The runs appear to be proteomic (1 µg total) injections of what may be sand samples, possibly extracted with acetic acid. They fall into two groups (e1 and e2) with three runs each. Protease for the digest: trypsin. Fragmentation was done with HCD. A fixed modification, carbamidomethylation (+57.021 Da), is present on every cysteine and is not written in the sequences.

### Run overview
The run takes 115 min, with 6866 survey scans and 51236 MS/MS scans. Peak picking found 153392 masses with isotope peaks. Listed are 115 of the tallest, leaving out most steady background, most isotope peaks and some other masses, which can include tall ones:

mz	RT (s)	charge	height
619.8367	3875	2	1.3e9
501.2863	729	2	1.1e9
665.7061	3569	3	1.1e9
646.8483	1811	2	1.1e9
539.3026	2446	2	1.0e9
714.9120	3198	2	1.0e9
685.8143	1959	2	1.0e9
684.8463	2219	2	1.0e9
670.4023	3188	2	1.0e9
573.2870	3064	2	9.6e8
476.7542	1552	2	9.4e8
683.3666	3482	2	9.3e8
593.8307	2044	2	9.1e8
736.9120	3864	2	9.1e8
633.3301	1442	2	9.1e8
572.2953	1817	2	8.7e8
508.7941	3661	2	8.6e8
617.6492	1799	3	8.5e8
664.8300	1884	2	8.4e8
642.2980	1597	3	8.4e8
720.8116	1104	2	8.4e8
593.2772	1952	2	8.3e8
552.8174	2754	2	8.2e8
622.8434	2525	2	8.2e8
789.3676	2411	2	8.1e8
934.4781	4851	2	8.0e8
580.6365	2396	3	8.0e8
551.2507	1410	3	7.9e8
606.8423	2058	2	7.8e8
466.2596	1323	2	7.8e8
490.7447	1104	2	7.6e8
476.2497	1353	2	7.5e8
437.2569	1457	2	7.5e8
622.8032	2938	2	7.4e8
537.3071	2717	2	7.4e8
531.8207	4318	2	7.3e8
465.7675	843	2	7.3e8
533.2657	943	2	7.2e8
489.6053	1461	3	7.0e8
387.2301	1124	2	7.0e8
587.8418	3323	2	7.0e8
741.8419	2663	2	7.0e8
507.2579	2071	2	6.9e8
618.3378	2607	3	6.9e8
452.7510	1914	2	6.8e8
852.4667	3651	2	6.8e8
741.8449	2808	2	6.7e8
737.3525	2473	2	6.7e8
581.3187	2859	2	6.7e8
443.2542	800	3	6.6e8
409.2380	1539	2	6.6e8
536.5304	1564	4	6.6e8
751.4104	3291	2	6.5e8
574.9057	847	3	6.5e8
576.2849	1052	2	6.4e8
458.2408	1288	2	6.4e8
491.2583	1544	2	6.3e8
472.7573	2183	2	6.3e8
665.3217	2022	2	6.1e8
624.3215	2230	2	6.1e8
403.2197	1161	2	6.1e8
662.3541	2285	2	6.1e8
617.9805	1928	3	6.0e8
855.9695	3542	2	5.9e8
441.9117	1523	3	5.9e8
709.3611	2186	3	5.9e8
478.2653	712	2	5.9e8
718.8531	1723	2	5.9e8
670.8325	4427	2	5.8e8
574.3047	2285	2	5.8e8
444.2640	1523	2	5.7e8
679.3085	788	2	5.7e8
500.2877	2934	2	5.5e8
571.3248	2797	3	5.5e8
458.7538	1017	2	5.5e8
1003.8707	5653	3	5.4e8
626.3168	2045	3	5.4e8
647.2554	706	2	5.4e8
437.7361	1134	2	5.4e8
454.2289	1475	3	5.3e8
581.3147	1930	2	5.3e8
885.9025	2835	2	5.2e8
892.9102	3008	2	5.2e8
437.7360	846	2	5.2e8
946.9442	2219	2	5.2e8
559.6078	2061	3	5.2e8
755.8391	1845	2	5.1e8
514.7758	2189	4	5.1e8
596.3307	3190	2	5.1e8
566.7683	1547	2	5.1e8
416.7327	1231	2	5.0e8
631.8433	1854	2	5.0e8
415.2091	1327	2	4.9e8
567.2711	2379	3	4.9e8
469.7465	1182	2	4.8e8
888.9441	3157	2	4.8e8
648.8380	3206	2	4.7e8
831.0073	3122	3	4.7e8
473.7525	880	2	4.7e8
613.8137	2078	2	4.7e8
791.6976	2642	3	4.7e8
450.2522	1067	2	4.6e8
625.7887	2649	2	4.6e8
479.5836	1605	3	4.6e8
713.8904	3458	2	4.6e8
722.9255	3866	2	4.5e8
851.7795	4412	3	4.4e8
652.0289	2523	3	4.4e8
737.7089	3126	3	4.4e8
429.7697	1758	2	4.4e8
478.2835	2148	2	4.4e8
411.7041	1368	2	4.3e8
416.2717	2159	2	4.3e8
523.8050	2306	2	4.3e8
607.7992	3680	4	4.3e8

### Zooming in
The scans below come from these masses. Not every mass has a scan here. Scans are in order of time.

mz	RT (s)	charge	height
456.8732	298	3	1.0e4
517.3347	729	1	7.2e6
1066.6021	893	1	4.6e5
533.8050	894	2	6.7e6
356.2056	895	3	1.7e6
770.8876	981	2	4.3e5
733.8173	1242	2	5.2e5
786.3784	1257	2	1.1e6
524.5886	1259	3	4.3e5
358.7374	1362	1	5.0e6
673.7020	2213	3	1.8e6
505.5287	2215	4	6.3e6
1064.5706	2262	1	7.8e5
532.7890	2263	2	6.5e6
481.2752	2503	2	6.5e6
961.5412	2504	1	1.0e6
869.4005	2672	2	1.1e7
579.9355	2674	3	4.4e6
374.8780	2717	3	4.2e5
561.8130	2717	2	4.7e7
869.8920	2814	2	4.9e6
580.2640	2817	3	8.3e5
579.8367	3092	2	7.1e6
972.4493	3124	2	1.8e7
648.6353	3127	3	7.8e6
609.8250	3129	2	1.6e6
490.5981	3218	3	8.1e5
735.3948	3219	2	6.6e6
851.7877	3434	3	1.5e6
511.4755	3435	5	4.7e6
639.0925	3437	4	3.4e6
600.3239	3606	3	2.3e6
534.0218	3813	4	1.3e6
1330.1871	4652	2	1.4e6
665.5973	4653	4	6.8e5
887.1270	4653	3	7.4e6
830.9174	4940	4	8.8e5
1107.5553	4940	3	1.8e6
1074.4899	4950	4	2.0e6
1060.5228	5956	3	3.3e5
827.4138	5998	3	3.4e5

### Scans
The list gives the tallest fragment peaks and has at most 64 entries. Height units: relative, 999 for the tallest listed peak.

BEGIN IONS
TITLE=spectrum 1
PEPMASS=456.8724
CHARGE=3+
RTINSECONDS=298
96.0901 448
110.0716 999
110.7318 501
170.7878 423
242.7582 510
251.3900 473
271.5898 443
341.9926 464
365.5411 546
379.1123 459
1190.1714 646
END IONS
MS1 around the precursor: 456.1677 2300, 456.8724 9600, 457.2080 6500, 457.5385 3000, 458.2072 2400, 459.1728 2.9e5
Possible sequences: unknown

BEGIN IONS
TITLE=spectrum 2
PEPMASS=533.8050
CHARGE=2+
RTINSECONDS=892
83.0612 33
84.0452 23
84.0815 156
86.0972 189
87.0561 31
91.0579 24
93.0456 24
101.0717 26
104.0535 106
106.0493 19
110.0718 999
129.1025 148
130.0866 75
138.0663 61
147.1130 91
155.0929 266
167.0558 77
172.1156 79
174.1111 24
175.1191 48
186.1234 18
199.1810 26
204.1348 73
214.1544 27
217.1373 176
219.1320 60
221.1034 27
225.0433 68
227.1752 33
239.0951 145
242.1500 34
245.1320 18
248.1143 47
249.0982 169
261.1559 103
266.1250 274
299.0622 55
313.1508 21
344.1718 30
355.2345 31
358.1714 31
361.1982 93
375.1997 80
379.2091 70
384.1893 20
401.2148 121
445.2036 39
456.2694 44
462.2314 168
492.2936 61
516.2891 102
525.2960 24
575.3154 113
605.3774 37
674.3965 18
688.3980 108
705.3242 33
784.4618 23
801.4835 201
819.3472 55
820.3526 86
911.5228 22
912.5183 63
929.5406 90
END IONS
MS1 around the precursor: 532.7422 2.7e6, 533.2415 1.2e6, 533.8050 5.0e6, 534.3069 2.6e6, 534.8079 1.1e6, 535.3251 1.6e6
Possible sequences:
#1 HQLLLSNGGK	near certain
Fragment ions:
* 84.0452 = imm(Q-NH3)
* 84.0815 = imm(K-NH3)
* 86.0972 = imm(L/I)
* 87.0561 = imm(N)
* 101.0717 = imm(Q)
* 110.0718 = imm(H)
* 129.1025 = y1-H2O+
* 130.0866 = y1-NH3+
* 147.1130 = y1+
* 186.1234 = y2-H2O+
* 199.1810 = int. LL-CO
* 204.1348 = y2+
* 214.1544 = int. QL-CO
* 227.1752 = int. LL
* 242.1500 = int. QL
* 248.1143 = b2-H2O+
* 249.0982 = b2-NH3+
* 261.1559 = y3+
* 266.1250 = b2+
* 355.2345 = int. QLL
* 358.1714 = y4-NH3+
* 361.1982 = b3-H2O+
* 375.1997 = y4+
* 379.2091 = b3+
* 445.2036 = y5-NH3+
* 456.2694 = y9-H2O++
* 462.2314 = y5+
* 492.2936 = b4+
* 525.2960 = parent-NH3++
* 575.3154 = y6+
* 605.3774 = b5+
* 674.3965 = b6-H2O+
* 688.3980 = y7+
* 784.4618 = y8-NH3+
* 801.4835 = y8+
* 912.5183 = y9-NH3+
* 929.5406 = y9+

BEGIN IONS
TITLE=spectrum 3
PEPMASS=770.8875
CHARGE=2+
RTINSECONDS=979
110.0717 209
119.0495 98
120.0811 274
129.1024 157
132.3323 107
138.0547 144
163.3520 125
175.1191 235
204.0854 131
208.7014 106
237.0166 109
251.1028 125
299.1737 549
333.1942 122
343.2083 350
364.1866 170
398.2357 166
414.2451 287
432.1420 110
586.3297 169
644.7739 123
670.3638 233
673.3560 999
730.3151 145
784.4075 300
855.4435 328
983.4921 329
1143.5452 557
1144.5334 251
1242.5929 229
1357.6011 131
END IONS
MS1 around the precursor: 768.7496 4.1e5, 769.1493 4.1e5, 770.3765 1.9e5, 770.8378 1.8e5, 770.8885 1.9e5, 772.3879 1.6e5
Possible sequences:
#1 LGQVCQANAGQAPAR	near certain
Fragment ions:
* 175.1191 = y1+
* 299.1737 = b3+
* 343.2083 = y3+
* 398.2357 = b4+
* 414.2451 = y4+
* 670.3638 = y7+
* 784.4075 = y8+
* 855.4435 = y9+
* 983.4921 = y10+
* 1143.5452 = y11+
* 1242.5929 = y12+

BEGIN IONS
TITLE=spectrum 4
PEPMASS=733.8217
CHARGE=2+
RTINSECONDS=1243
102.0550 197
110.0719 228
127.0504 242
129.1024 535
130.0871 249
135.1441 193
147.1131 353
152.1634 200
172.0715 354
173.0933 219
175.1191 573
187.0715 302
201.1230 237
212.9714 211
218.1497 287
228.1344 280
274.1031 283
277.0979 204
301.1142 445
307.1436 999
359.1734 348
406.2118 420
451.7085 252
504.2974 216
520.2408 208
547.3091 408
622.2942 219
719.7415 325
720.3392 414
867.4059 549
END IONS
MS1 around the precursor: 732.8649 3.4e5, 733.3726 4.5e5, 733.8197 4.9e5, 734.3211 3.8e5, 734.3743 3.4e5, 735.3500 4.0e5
Possible sequences:
#1 NGENGQFANEVCK	near certain
Fragment ions:
* 102.0550 = imm(E)
* 129.1024 = y1-H2O+
* 130.0871 = y1-NH3+
* 147.1131 = y1+
* 172.0715 = b2+
* 301.1142 = b3+
* 307.1436 = y2+
* 406.2118 = y3+
* 720.3392 = y6+
* 867.4059 = y7+

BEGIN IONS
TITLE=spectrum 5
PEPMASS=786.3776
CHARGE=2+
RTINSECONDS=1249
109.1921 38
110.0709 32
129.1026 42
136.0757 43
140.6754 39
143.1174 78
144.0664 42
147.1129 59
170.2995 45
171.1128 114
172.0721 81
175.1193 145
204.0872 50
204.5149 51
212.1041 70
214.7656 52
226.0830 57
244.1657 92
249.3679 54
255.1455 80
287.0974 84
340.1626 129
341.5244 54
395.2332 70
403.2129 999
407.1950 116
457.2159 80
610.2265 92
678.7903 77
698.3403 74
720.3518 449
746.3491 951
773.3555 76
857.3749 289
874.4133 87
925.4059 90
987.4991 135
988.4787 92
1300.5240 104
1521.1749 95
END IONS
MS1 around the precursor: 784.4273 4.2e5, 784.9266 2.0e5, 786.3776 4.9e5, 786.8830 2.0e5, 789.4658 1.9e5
Possible sequences:
#1 VANGDQLQPNQMEK	very likely
Fragment ions:
* 129.1026 = y1-H2O+
* 143.1174 = a2+
* 147.1129 = y1+
* 171.1128 = b2+
* 287.0974 = int. NGD
* 340.1626 = int. QPN
* 407.1950 = y3+
* 698.3403 = b7+
* 746.3491 = y6+
* 857.3749 = y7-NH3+
* 874.4133 = y7+
* 987.4991 = y8+

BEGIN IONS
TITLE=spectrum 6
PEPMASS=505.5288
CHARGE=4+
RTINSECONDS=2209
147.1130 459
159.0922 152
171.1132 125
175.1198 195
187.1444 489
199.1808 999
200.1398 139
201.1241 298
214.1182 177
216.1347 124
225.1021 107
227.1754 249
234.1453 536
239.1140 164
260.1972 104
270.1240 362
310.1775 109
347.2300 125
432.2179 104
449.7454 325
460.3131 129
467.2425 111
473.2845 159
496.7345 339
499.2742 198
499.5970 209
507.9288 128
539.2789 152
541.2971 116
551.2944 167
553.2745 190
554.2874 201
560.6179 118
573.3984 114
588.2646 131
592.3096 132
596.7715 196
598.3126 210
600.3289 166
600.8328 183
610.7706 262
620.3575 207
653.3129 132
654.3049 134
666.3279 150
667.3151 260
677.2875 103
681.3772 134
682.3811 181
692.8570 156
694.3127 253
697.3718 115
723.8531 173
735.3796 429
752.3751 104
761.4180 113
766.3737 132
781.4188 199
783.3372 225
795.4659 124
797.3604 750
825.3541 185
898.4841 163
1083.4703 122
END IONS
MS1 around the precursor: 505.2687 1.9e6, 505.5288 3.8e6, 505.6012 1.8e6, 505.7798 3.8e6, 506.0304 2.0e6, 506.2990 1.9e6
Possible sequences:
#1 LILGTHTSDEQNHLLISK	near certain
Fragment ions:
* 147.1130 = y1+
* 199.1808 = a2+
* 216.1347 = y2-H2O+
* 227.1754 = b2+
* 234.1453 = y2+
* 347.2300 = y3+
* 460.3131 = y4+
* 507.9288 = y13+++
* 560.6179 = y15+++
* 573.3984 = y5+
* 692.8570 = y12++
* 723.8531 = b13++
* 752.3751 = y13-H2O++

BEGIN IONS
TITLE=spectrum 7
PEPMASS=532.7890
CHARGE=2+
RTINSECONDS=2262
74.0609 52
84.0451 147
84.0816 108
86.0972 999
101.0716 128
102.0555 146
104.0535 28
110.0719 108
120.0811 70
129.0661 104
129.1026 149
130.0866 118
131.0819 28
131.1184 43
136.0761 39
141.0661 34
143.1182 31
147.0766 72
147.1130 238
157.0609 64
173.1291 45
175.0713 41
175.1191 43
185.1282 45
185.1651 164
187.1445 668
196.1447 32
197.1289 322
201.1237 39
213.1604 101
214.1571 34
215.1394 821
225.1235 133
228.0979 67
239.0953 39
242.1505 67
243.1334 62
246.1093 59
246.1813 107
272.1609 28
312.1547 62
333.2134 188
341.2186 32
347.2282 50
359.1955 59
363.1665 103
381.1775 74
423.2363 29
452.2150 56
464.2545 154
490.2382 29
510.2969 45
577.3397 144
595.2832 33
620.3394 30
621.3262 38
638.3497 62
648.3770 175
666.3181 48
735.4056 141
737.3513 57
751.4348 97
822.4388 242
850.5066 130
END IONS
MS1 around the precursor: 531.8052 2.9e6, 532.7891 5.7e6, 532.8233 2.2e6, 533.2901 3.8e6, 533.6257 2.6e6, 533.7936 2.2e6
Possible sequences:
#1 ELSSALMSVK	near certain
Fragment ions:
* 84.0451 = imm(E-H2O)
* 84.0816 = imm(K-NH3)
* 86.0972 = imm(L/I)
* 102.0555 = a1+
* 104.0535 = imm(M)
* 129.1026 = y1-H2O+
* 130.0866 = y1-NH3+
* 147.0766 = int. SS-CO
* 147.1130 = y1+
* 157.0609 = int. SS-H2O
* 173.1291 = int. LS-CO
* 175.0713 = int. SS
* 185.1282 = int. AL
* 201.1237 = int. LS
* 215.1394 = a2+
* 225.1235 = b2-H2O+
* 228.0979 = int. SSA-H2O
* 243.1334 = b2+
* 246.1093 = int. SSA
* 246.1813 = y2+
* 272.1609 = int. SAL
* 312.1547 = b3-H2O+
* 333.2134 = y3+
* 359.1955 = int. LSSA
* 464.2545 = y4+
* 577.3397 = y5+
* 648.3770 = y6+
* 735.4056 = y7+
* 822.4388 = y8+
Probably mixed in: TLVIQYTVK (2+, m/z 532.82): y3+ 347.2282, y5+ 638.3497, y6+ 751.4348, y7+ 850.5066

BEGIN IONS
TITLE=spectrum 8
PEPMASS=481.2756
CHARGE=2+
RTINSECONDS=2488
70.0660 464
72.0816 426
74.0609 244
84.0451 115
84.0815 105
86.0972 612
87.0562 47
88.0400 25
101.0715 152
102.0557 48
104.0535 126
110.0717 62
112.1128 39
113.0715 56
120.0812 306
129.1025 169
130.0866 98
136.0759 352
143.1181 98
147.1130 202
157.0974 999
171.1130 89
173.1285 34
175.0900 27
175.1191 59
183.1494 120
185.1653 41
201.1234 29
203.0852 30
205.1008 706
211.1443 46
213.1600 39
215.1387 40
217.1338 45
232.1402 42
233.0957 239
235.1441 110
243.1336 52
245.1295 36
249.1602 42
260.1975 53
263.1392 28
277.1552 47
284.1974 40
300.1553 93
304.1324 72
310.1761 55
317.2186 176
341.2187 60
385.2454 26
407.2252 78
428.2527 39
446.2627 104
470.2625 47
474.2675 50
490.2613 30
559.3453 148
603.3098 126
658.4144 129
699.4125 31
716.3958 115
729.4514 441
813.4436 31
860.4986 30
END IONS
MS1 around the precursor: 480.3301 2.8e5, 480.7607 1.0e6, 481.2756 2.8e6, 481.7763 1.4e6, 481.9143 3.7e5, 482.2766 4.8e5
Possible sequences:
#1 TMAVLEGLK	near certain
Fragment ions:
* 72.0816 = imm(V)
* 74.0609 = a1+
* 84.0451 = imm(E-H2O)
* 84.0815 = imm(K-NH3)
* 86.0972 = imm(L/I)
* 102.0557 = imm(E)
* 104.0535 = imm(M)
* 129.1025 = y1-H2O+
* 130.0866 = y1-NH3+
* 143.1181 = int. AV-CO
* 147.1130 = y1+
* 171.1130 = int. AV
* 175.0900 = int. MA-CO
* 185.1653 = int. VL-CO
* 203.0852 = int. MA
* 205.1008 = a2+
* 213.1600 = int. VL
* 215.1387 = int. LE-CO
* 233.0957 = b2+
* 243.1336 = int. LE
* 260.1975 = y2+
* 284.1974 = int. AVL
* 300.1553 = int. LEG
* 304.1324 = b3+
* 317.2186 = y3+
* 428.2527 = y4-H2O+
* 446.2627 = y4+
* 559.3453 = y5+
* 658.4144 = y6+
* 729.4514 = y7+
* 860.4986 = y8+
Probably mixed in: FPLEIEGR (2+, m/z 480.76): y1+ 175.1191, y2+ 232.1402, b2+ 245.1295, y4+ 474.2675, y5+ 603.3098, y6+ 716.3958, y7+ 813.4436

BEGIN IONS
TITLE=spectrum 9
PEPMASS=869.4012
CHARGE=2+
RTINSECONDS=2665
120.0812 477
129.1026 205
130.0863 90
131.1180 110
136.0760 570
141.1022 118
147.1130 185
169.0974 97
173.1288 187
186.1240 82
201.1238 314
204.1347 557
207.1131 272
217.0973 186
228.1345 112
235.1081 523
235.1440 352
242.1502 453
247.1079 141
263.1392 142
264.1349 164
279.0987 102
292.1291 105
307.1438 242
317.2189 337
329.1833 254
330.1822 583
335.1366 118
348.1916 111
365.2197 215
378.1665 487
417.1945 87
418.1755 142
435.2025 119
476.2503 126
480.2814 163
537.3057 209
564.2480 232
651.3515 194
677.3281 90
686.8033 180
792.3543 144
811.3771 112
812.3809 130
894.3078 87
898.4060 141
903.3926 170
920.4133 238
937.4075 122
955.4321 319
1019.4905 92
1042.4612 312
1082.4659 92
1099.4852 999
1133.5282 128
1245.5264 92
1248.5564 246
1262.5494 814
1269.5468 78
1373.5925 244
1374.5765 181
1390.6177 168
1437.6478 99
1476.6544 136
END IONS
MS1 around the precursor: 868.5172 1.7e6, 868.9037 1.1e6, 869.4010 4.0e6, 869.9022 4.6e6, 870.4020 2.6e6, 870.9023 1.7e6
Possible sequences:
#1 FSIQYGSGSCNGYLGK	near certain
Fragment ions:
* 120.0812 = imm(F)
* 129.1026 = y1-H2O+
* 130.0863 = y1-NH3+
* 136.0760 = imm(Y)
* 147.1130 = y1+
* 173.1288 = int. SI-CO
* 186.1240 = y2-H2O+
* 201.1238 = int. SI
* 204.1347 = y2+
* 207.1131 = a2+
* 217.0973 = b2-H2O+
* 235.1081 = b2+
* 242.1502 = int. IQ
* 264.1349 = int. QY-CO
* 292.1291 = int. QY
* 317.2189 = y3+
* 329.1833 = int. SIQ
* 330.1822 = b3-H2O+
* 335.1366 = int. NGY
* 348.1916 = b3+
* 476.2503 = b4+
* 480.2814 = y4+
* 537.3057 = y5+
* 651.3515 = y6+
* 686.8033 = y13-H2O++
* 811.3771 = y7+
* 898.4060 = y8+
* 955.4321 = y9+
* 1042.4612 = y10+
* 1082.4659 = y11-NH3+
* 1099.4852 = y11+
* 1245.5264 = y12-NH3+
* 1262.5494 = y12+
* 1373.5925 = y13-NH3+
* 1390.6177 = y13+

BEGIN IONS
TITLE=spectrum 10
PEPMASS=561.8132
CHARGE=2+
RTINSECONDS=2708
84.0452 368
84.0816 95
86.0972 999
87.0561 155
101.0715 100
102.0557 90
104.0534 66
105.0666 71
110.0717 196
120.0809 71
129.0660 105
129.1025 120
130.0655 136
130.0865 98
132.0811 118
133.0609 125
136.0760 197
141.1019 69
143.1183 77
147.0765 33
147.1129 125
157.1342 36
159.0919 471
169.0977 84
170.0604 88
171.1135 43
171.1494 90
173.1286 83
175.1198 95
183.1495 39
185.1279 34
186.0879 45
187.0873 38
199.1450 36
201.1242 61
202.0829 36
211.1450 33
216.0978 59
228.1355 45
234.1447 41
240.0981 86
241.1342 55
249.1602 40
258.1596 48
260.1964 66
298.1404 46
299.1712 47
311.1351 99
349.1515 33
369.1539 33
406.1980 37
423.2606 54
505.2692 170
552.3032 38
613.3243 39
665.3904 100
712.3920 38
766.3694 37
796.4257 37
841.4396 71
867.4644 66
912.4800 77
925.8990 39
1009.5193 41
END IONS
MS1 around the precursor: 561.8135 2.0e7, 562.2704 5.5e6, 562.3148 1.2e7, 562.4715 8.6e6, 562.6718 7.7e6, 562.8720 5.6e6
Possible sequences:
#1 IPAEVSEHLK	near certain
Fragment ions:
* 84.0452 = imm(E-H2O)
* 84.0816 = imm(K-NH3)
* 86.0972 = imm(L/I)
* 102.0557 = imm(E)
* 110.0717 = imm(H)
* 129.1025 = y1-H2O+
* 130.0865 = y1-NH3+
* 147.1129 = y1+
* 183.1495 = a2+
* 211.1450 = b2+
* 260.1964 = y2+
* 298.1404 = int. PAE
* 505.2692 = y9++
* 613.3243 = y5+
* 712.3920 = y6+
* 841.4396 = y7+
* 912.4800 = y8+
* 1009.5193 = y9+

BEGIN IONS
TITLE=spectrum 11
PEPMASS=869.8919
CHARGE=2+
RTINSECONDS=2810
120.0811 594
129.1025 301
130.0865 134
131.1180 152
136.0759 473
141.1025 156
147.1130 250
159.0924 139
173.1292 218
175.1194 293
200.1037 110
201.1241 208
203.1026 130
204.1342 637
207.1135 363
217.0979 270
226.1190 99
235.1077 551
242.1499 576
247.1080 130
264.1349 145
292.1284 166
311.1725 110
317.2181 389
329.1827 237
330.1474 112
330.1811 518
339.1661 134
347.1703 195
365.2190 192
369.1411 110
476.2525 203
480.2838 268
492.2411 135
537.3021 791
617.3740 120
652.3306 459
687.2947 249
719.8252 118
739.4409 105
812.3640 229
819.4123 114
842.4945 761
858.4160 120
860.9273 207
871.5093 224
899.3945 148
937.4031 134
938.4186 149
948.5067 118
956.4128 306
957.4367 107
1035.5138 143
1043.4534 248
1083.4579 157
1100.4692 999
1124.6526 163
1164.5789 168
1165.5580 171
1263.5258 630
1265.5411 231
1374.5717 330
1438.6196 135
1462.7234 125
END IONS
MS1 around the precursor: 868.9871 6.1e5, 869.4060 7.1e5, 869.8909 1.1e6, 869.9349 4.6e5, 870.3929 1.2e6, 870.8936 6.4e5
Compared with scan 9, this peptide measures about 0.98 Da heavier. Shared peaks include scan 9's b2+, b4+, y1+, y2+, y3+, y4+ and y5+. Shifted by that mass: that scan's y6+ to 652.3306, y7+ to 812.3640, y8+ to 899.3945, y9+ to 956.4128, y10+ to 1043.4534.
Possible sequences:
#1 FSIQYGSGSCN(+0.98)GYLGK	near certain
Fragment ions:
* 120.0811 = imm(F)
* 129.1025 = y1-H2O+
* 130.0865 = y1-NH3+
* 136.0759 = imm(Y)
* 147.1130 = y1+
* 173.1292 = int. SI-CO
* 201.1241 = int. SI
* 204.1342 = y2+
* 207.1135 = a2+
* 217.0979 = b2-H2O+
* 235.1077 = b2+
* 242.1499 = int. IQ
* 264.1349 = int. QY-CO
* 292.1284 = int. QY
* 311.1725 = int. SIQ-H2O
* 317.2181 = y3+
* 329.1827 = int. SIQ
* 330.1811 = b3-H2O+
* 476.2525 = b4+
* 480.2838 = y4+
* 537.3021 = y5+
* 652.3306 = y6+
* 687.2947 = y13-H2O++
* 812.3640 = y7+
* 899.3945 = y8+
* 956.4128 = y9+
* 1043.4534 = y10+
* 1100.4692 = y11+
* 1263.5258 = y12+
* 1374.5717 = y13-NH3+

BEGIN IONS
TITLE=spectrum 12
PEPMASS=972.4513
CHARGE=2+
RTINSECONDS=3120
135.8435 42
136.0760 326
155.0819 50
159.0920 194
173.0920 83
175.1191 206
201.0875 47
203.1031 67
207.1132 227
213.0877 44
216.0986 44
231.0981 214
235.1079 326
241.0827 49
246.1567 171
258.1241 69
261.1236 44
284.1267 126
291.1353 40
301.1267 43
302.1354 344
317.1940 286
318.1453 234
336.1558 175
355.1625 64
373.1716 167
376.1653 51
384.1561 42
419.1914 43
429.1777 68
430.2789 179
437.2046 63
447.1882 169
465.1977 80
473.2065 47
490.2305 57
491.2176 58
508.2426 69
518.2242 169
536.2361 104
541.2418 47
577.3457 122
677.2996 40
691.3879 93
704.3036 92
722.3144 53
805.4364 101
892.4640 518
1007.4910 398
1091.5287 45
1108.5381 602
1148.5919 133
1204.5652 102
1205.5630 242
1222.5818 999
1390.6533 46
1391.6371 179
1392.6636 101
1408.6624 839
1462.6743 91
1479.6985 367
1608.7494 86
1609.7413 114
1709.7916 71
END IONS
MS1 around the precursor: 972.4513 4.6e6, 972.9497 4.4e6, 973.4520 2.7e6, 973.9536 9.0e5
Possible sequences:
#1 YATEAWNTDSNNFLAAR	near certain
Fragment ions:
* 136.0760 = imm(Y)
* 155.0819 = int. AT-H2O
* 159.0920 = imm(W)
* 173.0920 = int. AT
* 175.1191 = y1+
* 201.0875 = int. EA
* 203.1031 = int. TE-CO
* 207.1132 = a2+
* 213.0877 = int. TE-H2O
* 216.0986 = int. NT
* 231.0981 = int. TE
* 235.1079 = b2+
* 246.1567 = y2+
* 258.1241 = int. AW
* 284.1267 = int. ATE-H2O
* 302.1354 = int. ATE
* 317.1940 = y3+
* 318.1453 = b3-H2O+
* 336.1558 = b3+
* 373.1716 = int. ATEA
* 430.2789 = y4+
* 437.2046 = a4+
* 447.1882 = b4-H2O+
* 465.1977 = b4+
* 508.2426 = a5+
* 518.2242 = b5-H2O+
* 536.2361 = b5+
* 577.3457 = y5+
* 691.3879 = y6+
* 704.3036 = b6-H2O+
* 722.3144 = b6+
* 805.4364 = y7+
* 892.4640 = y8+
* 1007.4910 = y9+
* 1108.5381 = y10+
* 1204.5652 = y11-H2O+
* 1205.5630 = y11-NH3+
* 1222.5818 = y11+
* 1390.6533 = y12-H2O+
* 1391.6371 = y12-NH3+
* 1408.6624 = y12+
* 1462.6743 = y13-NH3+
* 1479.6985 = y13+
* 1608.7494 = y14+
* 1609.7413 = y14+ 13C
* 1709.7916 = y15+

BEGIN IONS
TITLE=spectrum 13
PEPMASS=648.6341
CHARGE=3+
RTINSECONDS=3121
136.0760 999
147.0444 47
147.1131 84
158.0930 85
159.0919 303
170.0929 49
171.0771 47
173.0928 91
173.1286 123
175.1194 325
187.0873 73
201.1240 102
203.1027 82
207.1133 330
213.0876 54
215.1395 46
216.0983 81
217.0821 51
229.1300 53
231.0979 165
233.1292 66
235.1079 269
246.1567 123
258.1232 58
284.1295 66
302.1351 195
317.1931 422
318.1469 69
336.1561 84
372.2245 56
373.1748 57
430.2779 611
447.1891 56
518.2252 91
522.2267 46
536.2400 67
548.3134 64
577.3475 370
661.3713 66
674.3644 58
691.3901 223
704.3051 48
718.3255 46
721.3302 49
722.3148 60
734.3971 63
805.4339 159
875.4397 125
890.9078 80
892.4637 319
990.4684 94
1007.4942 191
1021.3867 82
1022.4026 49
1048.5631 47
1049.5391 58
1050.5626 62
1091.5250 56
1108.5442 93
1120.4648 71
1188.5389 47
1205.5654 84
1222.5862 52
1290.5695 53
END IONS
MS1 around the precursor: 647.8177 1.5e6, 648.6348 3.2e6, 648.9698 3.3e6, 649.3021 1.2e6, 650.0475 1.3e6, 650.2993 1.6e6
The same neutral mass as scan 12, at another charge and at about the same time. The peaks in common include scan 12's y4+, y5+, y6+, y7+, y8+, y9+, y10+ and y11+.
Possible sequences:
#1 YATEAWNTDSNNFLAAR	near certain
Fragment ions:
* 136.0760 = imm(Y)
* 158.0930 = y1-NH3+
* 159.0919 = imm(W)
* 173.0928 = int. AT
* 175.1194 = y1+
* 203.1027 = int. TE-CO
* 207.1133 = a2+
* 213.0876 = int. TE-H2O
* 216.0983 = int. NT
* 217.0821 = int. TD
* 229.1300 = y2-NH3+
* 231.0979 = int. TE
* 235.1079 = b2+
* 246.1567 = y2+
* 258.1232 = int. AW
* 302.1351 = int. ATE
* 317.1931 = y3+
* 318.1469 = b3-H2O+
* 336.1561 = b3+
* 373.1748 = int. ATEA
* 430.2779 = y4+
* 447.1891 = b4-H2O+
* 518.2252 = b5-H2O+
* 536.2400 = b5+
* 577.3475 = y5+
* 674.3644 = y6-NH3+
* 691.3901 = y6+
* 704.3051 = b6-H2O+
* 722.3148 = b6+
* 805.4339 = y7+
* 875.4397 = y8-NH3+
* 892.4637 = y8+
* 990.4684 = y9-NH3+
* 1007.4942 = y9+
* 1091.5250 = y10-NH3+
* 1108.5442 = y10+
* 1205.5654 = y11-NH3+
* 1222.5862 = y11+

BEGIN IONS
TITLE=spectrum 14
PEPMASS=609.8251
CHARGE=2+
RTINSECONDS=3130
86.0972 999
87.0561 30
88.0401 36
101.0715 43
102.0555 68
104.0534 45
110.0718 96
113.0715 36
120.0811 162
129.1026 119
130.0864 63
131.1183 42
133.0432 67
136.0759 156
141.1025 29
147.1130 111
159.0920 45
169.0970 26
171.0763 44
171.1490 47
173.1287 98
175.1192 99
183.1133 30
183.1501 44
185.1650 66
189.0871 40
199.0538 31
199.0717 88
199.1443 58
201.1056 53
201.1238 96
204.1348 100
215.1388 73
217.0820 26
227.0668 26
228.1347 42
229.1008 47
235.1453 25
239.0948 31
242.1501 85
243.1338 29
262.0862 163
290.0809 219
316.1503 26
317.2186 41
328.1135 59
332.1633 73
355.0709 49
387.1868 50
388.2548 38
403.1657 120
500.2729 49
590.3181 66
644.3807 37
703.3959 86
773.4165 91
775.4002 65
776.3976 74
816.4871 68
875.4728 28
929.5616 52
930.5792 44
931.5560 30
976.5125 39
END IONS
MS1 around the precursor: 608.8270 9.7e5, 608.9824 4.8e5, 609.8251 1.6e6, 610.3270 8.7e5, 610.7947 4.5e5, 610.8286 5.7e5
Possible sequences:
#1 CELLLSDALGK	near certain
Fragment ions:
* 86.0972 = imm(L/I)
* 88.0401 = imm(D)
* 102.0555 = imm(E)
* 129.1026 = y1-H2O+
* 130.0864 = y1-NH3+
* 133.0432 = a1+
* 147.1130 = y1+
* 173.1287 = int. LS-CO
* 183.1133 = int. LS-H2O
* 201.1238 = int. LS
* 204.1348 = y2+
* 215.1388 = int. EL-CO
* 242.1501 = int. ALG
* 243.1338 = int. EL
* 262.0862 = a2+
* 290.0809 = b2+
* 316.1503 = int. LSD
* 317.2186 = y3+
* 387.1868 = int. LSDA
* 388.2548 = y4+
* 403.1657 = b3+
* 590.3181 = y6+
* 703.3959 = y7+
* 816.4871 = y8+
* 929.5616 = y9+

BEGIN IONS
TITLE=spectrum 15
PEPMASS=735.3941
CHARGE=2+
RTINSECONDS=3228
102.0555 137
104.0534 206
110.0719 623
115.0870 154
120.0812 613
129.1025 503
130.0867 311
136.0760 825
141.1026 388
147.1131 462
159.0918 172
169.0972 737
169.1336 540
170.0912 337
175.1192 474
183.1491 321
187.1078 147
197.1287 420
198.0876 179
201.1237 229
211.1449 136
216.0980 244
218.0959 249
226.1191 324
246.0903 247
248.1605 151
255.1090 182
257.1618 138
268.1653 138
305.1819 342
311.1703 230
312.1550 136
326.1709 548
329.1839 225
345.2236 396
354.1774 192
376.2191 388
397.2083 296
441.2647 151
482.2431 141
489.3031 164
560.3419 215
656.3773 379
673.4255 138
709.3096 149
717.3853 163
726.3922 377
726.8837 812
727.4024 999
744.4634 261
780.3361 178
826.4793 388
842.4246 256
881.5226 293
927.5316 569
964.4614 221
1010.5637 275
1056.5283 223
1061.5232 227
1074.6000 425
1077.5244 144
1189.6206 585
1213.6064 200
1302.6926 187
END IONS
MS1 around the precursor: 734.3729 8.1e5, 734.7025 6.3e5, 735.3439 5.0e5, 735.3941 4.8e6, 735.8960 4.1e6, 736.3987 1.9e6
Possible sequences:
#1 QSLMEHALAIAGTK	near certain
Fragment ions:
* 102.0555 = imm(E)
* 104.0534 = imm(M)
* 110.0719 = imm(H)
* 129.1025 = y1-H2O+
* 130.0867 = y1-NH3+
* 147.1131 = y1+
* 198.0876 = b2-H2O+
* 216.0980 = b2+
* 248.1605 = y2+
* 305.1819 = y3+
* 311.1703 = b3-H2O+
* 312.1550 = b3-NH3+
* 329.1839 = b3+
* 376.2191 = y4+
* 441.2647 = y9++
* 482.2431 = b9-H2O++
* 489.3031 = y5+
* 560.3419 = y6+
* 673.4255 = y7+
* 726.3922 = parent-H2O++
* 726.8837 = parent-NH3++
* 744.4634 = y8+
* 780.3361 = b7-NH3+
* 881.5226 = y9+
* 964.4614 = b9-NH3+
* 1010.5637 = y10+

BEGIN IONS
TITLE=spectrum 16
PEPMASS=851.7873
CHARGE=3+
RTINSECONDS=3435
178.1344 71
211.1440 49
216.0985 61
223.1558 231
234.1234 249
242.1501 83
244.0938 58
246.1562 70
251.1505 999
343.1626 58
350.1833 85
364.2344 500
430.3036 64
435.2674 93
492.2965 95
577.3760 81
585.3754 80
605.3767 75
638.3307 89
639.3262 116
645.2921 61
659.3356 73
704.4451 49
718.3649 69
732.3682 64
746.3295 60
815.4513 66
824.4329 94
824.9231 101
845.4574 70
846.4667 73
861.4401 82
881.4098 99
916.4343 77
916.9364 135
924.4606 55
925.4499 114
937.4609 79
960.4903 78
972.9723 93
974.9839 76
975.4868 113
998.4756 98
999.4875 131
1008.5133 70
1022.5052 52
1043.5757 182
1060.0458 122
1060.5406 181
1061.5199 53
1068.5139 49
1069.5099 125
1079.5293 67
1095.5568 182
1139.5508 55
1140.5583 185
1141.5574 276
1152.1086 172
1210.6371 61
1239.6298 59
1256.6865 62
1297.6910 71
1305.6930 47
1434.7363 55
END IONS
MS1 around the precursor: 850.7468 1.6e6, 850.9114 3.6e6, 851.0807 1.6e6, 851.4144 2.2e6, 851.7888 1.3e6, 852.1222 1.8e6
Possible sequences:
#1 LHLAGLVSDGGVHSHIDHMFALVK	near certain
Fragment ions:
* 223.1558 = a2+
* 242.1501 = int. LAG
* 251.1505 = b2+
* 364.2344 = b3+
* 430.3036 = y4+
* 435.2674 = b4+
* 492.2965 = b5+
* 577.3760 = y5+
* 605.3767 = b6+
* 704.4451 = b7+
* 824.4329 = y15++
* 845.4574 = y7+
* 846.4667 = y7+ 13C
* 916.4343 = y17-H2O++
* 916.9364 = y17-NH3++
* 925.4499 = y17++
* 960.4903 = y8+
* 974.9839 = y18++
* 975.4868 = y18++ 13C
* 1022.5052 = y19-H2O++
* 1060.0458 = y20++
* 1060.5406 = y20++ 13C
* 1095.5568 = y21++
* 1152.1086 = y22++
* 1210.6371 = y10+
* 1256.6865 = b13+
* 1297.6910 = y11+
* 1434.7363 = y12+

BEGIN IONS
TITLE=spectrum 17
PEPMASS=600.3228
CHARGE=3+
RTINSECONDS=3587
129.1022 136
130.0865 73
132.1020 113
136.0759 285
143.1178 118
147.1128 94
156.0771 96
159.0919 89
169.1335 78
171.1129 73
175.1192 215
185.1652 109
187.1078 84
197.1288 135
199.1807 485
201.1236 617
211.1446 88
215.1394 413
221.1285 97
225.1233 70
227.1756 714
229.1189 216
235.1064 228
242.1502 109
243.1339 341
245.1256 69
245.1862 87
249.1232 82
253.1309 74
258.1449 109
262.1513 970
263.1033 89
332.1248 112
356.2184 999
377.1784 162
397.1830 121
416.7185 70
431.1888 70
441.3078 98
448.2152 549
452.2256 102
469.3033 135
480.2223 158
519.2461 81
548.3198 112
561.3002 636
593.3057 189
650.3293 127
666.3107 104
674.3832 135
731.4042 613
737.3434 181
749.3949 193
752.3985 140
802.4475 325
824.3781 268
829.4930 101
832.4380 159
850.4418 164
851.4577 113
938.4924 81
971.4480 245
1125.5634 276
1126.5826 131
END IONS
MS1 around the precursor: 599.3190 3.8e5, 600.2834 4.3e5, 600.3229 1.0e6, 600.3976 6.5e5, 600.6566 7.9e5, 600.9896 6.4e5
Possible sequences:
#1 VDQHIGVTFAGLIADSR	near certain
Fragment ions:
* 175.1192 = y1+
* 187.1078 = a2+
* 242.1502 = int. AGL
* 245.1256 = y2-NH3+
* 258.1449 = int. GVT
* 262.1513 = y2+
* 377.1784 = y3+
* 416.7185 = b8-H2O++
* 431.1888 = y4-NH3+
* 448.2152 = y4+
* 452.2256 = a4+
* 480.2223 = b4+
* 561.3002 = y5+
* 593.3057 = b5+
* 650.3293 = b6+
* 674.3832 = y6+
* 731.4042 = y7+
* 749.3949 = b7+
* 802.4475 = y8+
* 832.4380 = b8-H2O+
* 850.4418 = b8+
* 1125.5634 = b11+
Probably mixed in: DIFSAFDEQK (2+, m/z 600.28): y1+ 147.1128, b2+ 229.1189, y5+ 666.3107, y6+ 737.3434, y7+ 824.3781, y8+ 971.4480

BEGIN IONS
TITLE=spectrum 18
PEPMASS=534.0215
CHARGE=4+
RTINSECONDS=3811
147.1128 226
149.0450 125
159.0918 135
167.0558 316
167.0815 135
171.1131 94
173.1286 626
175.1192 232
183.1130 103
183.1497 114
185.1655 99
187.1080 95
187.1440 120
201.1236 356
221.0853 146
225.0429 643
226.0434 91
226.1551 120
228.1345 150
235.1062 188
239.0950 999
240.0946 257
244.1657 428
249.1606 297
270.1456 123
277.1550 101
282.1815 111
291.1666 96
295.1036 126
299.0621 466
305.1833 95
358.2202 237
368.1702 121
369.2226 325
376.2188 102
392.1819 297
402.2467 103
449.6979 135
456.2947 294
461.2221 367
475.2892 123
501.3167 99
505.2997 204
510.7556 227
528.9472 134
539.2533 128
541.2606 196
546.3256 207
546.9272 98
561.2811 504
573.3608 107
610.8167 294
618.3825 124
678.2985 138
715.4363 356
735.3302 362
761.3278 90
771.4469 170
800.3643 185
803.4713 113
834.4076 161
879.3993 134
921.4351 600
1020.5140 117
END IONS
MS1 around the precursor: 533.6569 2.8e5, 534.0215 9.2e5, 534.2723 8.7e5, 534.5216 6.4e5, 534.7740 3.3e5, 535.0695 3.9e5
Possible sequences:
#1 YLDFFGGIVTVSVGHCHPK	near certain
Fragment ions:
* 147.1128 = y1+
* 226.1551 = y2-H2O+
* 228.1345 = int. GGI
* 244.1657 = y2+
* 249.1606 = a2+
* 277.1550 = b2+
* 368.1702 = y6++
* 392.1819 = b3+
* 461.2221 = y8++
* 510.7556 = y9++
* 539.2533 = b4+
* 541.2606 = y4+
* 561.2811 = y10++
* 610.8167 = y11++
* 735.3302 = y6+
* 800.3643 = b7+
* 834.4076 = y7+
* 921.4351 = y8+
* 1020.5140 = y9+

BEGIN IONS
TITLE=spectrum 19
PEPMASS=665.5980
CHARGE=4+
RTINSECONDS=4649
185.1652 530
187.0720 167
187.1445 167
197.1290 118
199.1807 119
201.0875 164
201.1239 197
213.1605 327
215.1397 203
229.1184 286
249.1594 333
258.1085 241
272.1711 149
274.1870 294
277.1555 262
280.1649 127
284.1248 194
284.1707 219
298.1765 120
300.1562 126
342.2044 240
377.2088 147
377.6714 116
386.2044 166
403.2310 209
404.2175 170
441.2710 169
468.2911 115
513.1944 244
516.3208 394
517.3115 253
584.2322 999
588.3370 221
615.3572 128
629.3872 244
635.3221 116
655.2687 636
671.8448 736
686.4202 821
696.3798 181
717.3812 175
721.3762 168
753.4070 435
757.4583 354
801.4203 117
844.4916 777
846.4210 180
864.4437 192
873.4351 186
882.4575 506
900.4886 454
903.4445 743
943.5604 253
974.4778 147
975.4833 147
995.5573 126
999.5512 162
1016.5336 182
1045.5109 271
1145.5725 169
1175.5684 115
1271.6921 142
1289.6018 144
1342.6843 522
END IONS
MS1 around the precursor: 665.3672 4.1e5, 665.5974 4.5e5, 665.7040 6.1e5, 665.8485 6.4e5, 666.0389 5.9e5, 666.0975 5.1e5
Possible sequences:
#1 IYLGGTSPADAENVAEGAVSAGLLEVR	near certain
Fragment ions:
* 249.1594 = a2+
* 258.1085 = int. ADA
* 274.1870 = y2+
* 277.1555 = b2+
* 284.1248 = int. PAD
* 300.1562 = int. VAE
* 342.2044 = int. LEV
* 386.2044 = y3-NH3+
* 403.2310 = y3+
* 516.3208 = y4+
* 686.4202 = y6+
* 757.4583 = y7+
* 844.4916 = y8+
* 943.5604 = y9+
* 975.4833 = b10+
* 1175.5684 = b12+
* 1271.6921 = y13+
* 1289.6018 = b13+
Probably mixed in: VPSIFAIGDVIEGPMLAHK (3+, m/z 665.37): b2+ 197.1290, y2+ 284.1707, y4+ 468.2911, y7+ 753.4070, y8+ 882.4575, b9+ 900.4886, b10+ 999.5512

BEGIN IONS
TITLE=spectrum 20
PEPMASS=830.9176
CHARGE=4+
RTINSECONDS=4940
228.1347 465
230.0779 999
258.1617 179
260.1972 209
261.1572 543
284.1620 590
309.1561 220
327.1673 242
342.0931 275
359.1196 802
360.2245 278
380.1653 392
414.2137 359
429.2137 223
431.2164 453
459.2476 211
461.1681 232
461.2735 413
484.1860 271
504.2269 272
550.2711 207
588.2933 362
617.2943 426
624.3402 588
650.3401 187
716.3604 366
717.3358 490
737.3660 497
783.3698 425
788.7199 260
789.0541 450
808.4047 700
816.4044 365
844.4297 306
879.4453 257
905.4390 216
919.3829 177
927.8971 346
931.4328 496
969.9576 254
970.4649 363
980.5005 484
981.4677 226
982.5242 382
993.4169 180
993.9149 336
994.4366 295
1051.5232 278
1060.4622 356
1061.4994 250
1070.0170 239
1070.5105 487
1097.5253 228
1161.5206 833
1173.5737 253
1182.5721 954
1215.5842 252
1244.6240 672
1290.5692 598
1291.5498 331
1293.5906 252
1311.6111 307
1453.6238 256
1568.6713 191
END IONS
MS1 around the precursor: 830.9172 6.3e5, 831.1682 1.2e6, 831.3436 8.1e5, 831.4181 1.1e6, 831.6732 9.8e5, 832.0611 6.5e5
Possible sequences:
#1 STLEWVQLPQTVEEGEHIFDGSTLYTVNK	near certain
Fragment ions:
* 261.1572 = y2+
* 284.1620 = b3-H2O+
* 309.1561 = int. PQT-H2O
* 327.1673 = int. PQT
* 360.2245 = y3+
* 414.2137 = int. WVQ
* 429.2137 = int. LEW
* 431.2164 = b4+
* 461.2735 = y4+
* 617.2943 = b5+
* 624.3402 = y5+
* 716.3604 = b6+
* 788.7199 = y21+++
* 789.0541 = y21+++ 13C
* 844.4297 = b7+
* 905.4390 = y16++
* 969.9576 = y17++
* 970.4649 = y17++ 13C
* 982.5242 = y9+
* 1061.4994 = y19-NH3++
* 1070.0170 = y19++
* 1070.5105 = y19++ 13C
* 1173.5737 = y21-H2O++
* 1182.5721 = y21++
* 1244.6240 = y11+
Probably mixed in: DNEFMTADNYETEDVEEFHR (3+, m/z 831.01): b2+ 230.0779, b3+ 359.1196, y3+ 459.2476, y4+ 588.2933, y5+ 717.3358, y6+ 816.4044, y7+ 931.4328, y9+ 1161.5206, y10+ 1290.5692, y11+ 1453.6238

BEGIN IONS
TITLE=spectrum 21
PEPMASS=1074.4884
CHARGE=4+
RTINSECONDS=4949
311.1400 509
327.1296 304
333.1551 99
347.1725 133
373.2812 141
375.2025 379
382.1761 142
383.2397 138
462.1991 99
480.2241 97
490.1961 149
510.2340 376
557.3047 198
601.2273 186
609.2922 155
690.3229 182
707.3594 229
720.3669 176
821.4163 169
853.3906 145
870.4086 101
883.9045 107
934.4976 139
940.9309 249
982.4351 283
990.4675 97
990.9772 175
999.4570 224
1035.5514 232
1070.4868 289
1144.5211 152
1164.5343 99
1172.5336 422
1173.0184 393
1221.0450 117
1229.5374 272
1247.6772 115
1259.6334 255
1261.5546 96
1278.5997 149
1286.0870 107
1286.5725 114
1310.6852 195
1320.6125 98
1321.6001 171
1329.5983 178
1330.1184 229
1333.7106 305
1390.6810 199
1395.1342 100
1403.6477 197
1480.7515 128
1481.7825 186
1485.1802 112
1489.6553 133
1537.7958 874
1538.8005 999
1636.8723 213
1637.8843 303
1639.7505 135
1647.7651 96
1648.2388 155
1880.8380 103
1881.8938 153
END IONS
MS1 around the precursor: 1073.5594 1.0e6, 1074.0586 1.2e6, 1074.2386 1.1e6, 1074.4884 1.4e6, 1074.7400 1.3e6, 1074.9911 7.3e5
Possible sequences:
#1 NIFFNAYEPDNYFSLNGFCVNNDFMSHTLTYSSHVK at M+2	likely
#2 NIFFNAYEPDNYFSLN(+0.98)GFCVNNDFMSHTLTYSSHVK at M+1	long shot
#3 NIFFNAYEPDN(+0.98)YFSLNGFCVNNDFMSHTLTYSSHVK at M+1	long shot
Deamidation and a 13C precursor both add about 1 Da.
Fragment ions under the best match:
* 327.1296 = int. PDN
* 333.1551 = int. FNA
* 375.2025 = b3+
* 383.2397 = y3+
* 480.2241 = int. FFNA
* 490.1961 = int. PDNY
* 557.3047 = y5+
* 690.3229 = b6-NH3+
* 707.3594 = b6+
* 720.3669 = y6+
* 821.4163 = y7+
* 853.3906 = b7-NH3+
* 870.4086 = b7+
* 883.9045 = y15++
* 934.4976 = y8+
* 940.9309 = y16++
* 982.4351 = b8-NH3+
* 990.4675 = y17++
* 990.9772 = y17++ 13C
* 999.4570 = b8+
* 1035.5514 = y9+
* 1070.4868 = y18++
* 1172.5336 = y20++
* 1221.0450 = y21-NH3++
* 1229.5374 = y21++
* 1259.6334 = y11+
* 1286.0870 = y22++
* 1320.6125 = y23-H2O++
* 1329.5983 = y23++
* 1390.6810 = y12+
* 1880.8380 = y16+

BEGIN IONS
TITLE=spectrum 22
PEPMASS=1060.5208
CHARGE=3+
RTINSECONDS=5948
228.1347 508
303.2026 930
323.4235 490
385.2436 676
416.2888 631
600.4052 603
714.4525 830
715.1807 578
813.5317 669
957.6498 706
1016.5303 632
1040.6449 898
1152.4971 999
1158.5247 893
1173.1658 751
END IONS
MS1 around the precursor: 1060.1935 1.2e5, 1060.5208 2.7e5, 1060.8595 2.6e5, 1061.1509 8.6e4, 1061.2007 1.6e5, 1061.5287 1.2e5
Possible sequences:
#1 FNMNHWTNLSELCDTFQQVVNIALVGK at M+1	likely
Fragment ions:
* 228.1347 = int. NL
* 303.2026 = y3+
* 416.2888 = y4+
* 600.4052 = y6+
* 714.4525 = y7+
* 813.5317 = y8+
* 1040.6449 = y10+
* 1158.5247 = b9+

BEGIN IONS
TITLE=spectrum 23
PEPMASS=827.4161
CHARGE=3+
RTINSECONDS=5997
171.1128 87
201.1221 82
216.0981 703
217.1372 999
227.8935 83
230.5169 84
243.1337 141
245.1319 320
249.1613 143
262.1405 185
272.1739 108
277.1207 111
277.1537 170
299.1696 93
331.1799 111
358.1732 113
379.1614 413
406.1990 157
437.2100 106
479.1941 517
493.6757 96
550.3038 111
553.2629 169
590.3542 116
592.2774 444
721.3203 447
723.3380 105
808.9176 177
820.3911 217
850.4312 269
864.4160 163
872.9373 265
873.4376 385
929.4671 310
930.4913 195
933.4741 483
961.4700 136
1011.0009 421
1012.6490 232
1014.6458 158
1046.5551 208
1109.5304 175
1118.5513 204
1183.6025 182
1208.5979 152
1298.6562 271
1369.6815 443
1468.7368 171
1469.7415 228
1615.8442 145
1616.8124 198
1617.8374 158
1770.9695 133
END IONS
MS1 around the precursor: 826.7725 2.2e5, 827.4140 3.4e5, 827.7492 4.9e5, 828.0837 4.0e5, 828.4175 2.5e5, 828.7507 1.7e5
Possible sequences:
#1 LMSQYIEFVADHLLVELGCDK	near certain
Fragment ions:
* 171.1128 = int. VA
* 216.0981 = int. SQ
* 217.1372 = a2+
* 243.1337 = int. IE
* 245.1319 = b2+
* 249.1613 = int. YI-CO
* 262.1405 = y2+
* 277.1207 = int. EF
* 277.1537 = int. YI
* 379.1614 = int. SQY
* 406.1990 = int. YIE
* 479.1941 = y4+
* 553.2629 = int. YIEF
* 592.2774 = y5+
* 721.3203 = y6+
* 820.3911 = y7+
* 864.4160 = y15-NH3++
* 872.9373 = y15++
* 873.4376 = y15++ 13C
* 929.4671 = y16++
* 933.4741 = y8+
* 1011.0009 = y17++
* 1046.5551 = y9+
* 1109.5304 = y19-H2O++
* 1118.5513 = y19++
* 1183.6025 = y10+
* 1298.6562 = y11+
* 1369.6815 = y12+
* 1468.7368 = y13+
* 1469.7415 = y13+ 13C
* 1615.8442 = y14+

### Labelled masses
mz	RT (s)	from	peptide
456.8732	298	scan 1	no label
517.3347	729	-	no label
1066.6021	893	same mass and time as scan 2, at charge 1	HQLLLSNGGK
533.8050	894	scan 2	HQLLLSNGGK
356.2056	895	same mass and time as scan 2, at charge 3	HQLLLSNGGK
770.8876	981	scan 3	LGQVCQANAGQAPAR
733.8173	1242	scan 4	NGENGQFANEVCK
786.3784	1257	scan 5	VANGDQLQPNQMEK
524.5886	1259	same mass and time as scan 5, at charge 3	VANGDQLQPNQMEK
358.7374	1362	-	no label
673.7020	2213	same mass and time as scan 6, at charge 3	LILGTHTSDEQNHLLISK
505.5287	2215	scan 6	LILGTHTSDEQNHLLISK
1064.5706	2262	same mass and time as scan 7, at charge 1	ELSSALMSVK
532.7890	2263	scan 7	ELSSALMSVK
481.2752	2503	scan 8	TMAVLEGLK
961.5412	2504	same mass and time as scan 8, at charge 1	TMAVLEGLK
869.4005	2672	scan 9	FSIQYGSGSCNGYLGK
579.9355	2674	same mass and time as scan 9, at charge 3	FSIQYGSGSCNGYLGK
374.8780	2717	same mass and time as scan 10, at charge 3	IPAEVSEHLK
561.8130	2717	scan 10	IPAEVSEHLK
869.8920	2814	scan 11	FSIQYGSGSCN(+0.98)GYLGK
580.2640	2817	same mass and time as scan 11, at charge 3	FSIQYGSGSCN(+0.98)GYLGK
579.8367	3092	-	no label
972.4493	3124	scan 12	YATEAWNTDSNNFLAAR
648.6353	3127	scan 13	YATEAWNTDSNNFLAAR
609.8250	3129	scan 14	CELLLSDALGK
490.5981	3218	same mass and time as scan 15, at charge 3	QSLMEHALAIAGTK
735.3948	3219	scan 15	QSLMEHALAIAGTK
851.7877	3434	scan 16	LHLAGLVSDGGVHSHIDHMFALVK
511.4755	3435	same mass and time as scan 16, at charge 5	LHLAGLVSDGGVHSHIDHMFALVK
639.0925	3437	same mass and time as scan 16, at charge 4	LHLAGLVSDGGVHSHIDHMFALVK
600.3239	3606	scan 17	VDQHIGVTFAGLIADSR
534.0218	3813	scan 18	YLDFFGGIVTVSVGHCHPK
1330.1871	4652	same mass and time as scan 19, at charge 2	IYLGGTSPADAENVAEGAVSAGLLEVR
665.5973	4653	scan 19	IYLGGTSPADAENVAEGAVSAGLLEVR
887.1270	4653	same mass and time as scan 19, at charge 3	IYLGGTSPADAENVAEGAVSAGLLEVR
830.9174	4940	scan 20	STLEWVQLPQTVEEGEHIFDGSTLYTVNK
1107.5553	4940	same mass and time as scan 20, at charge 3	STLEWVQLPQTVEEGEHIFDGSTLYTVNK
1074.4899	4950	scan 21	NIFFNAYEPDNYFSLNGFCVNNDFMSHTLTYSSHVK at M+2 (uncertain)
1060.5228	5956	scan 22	FNMNHWTNLSELCDTFQQVVNIALVGK at M+1 (uncertain)
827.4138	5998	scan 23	LMSQYIEFVADHLLVELGCDK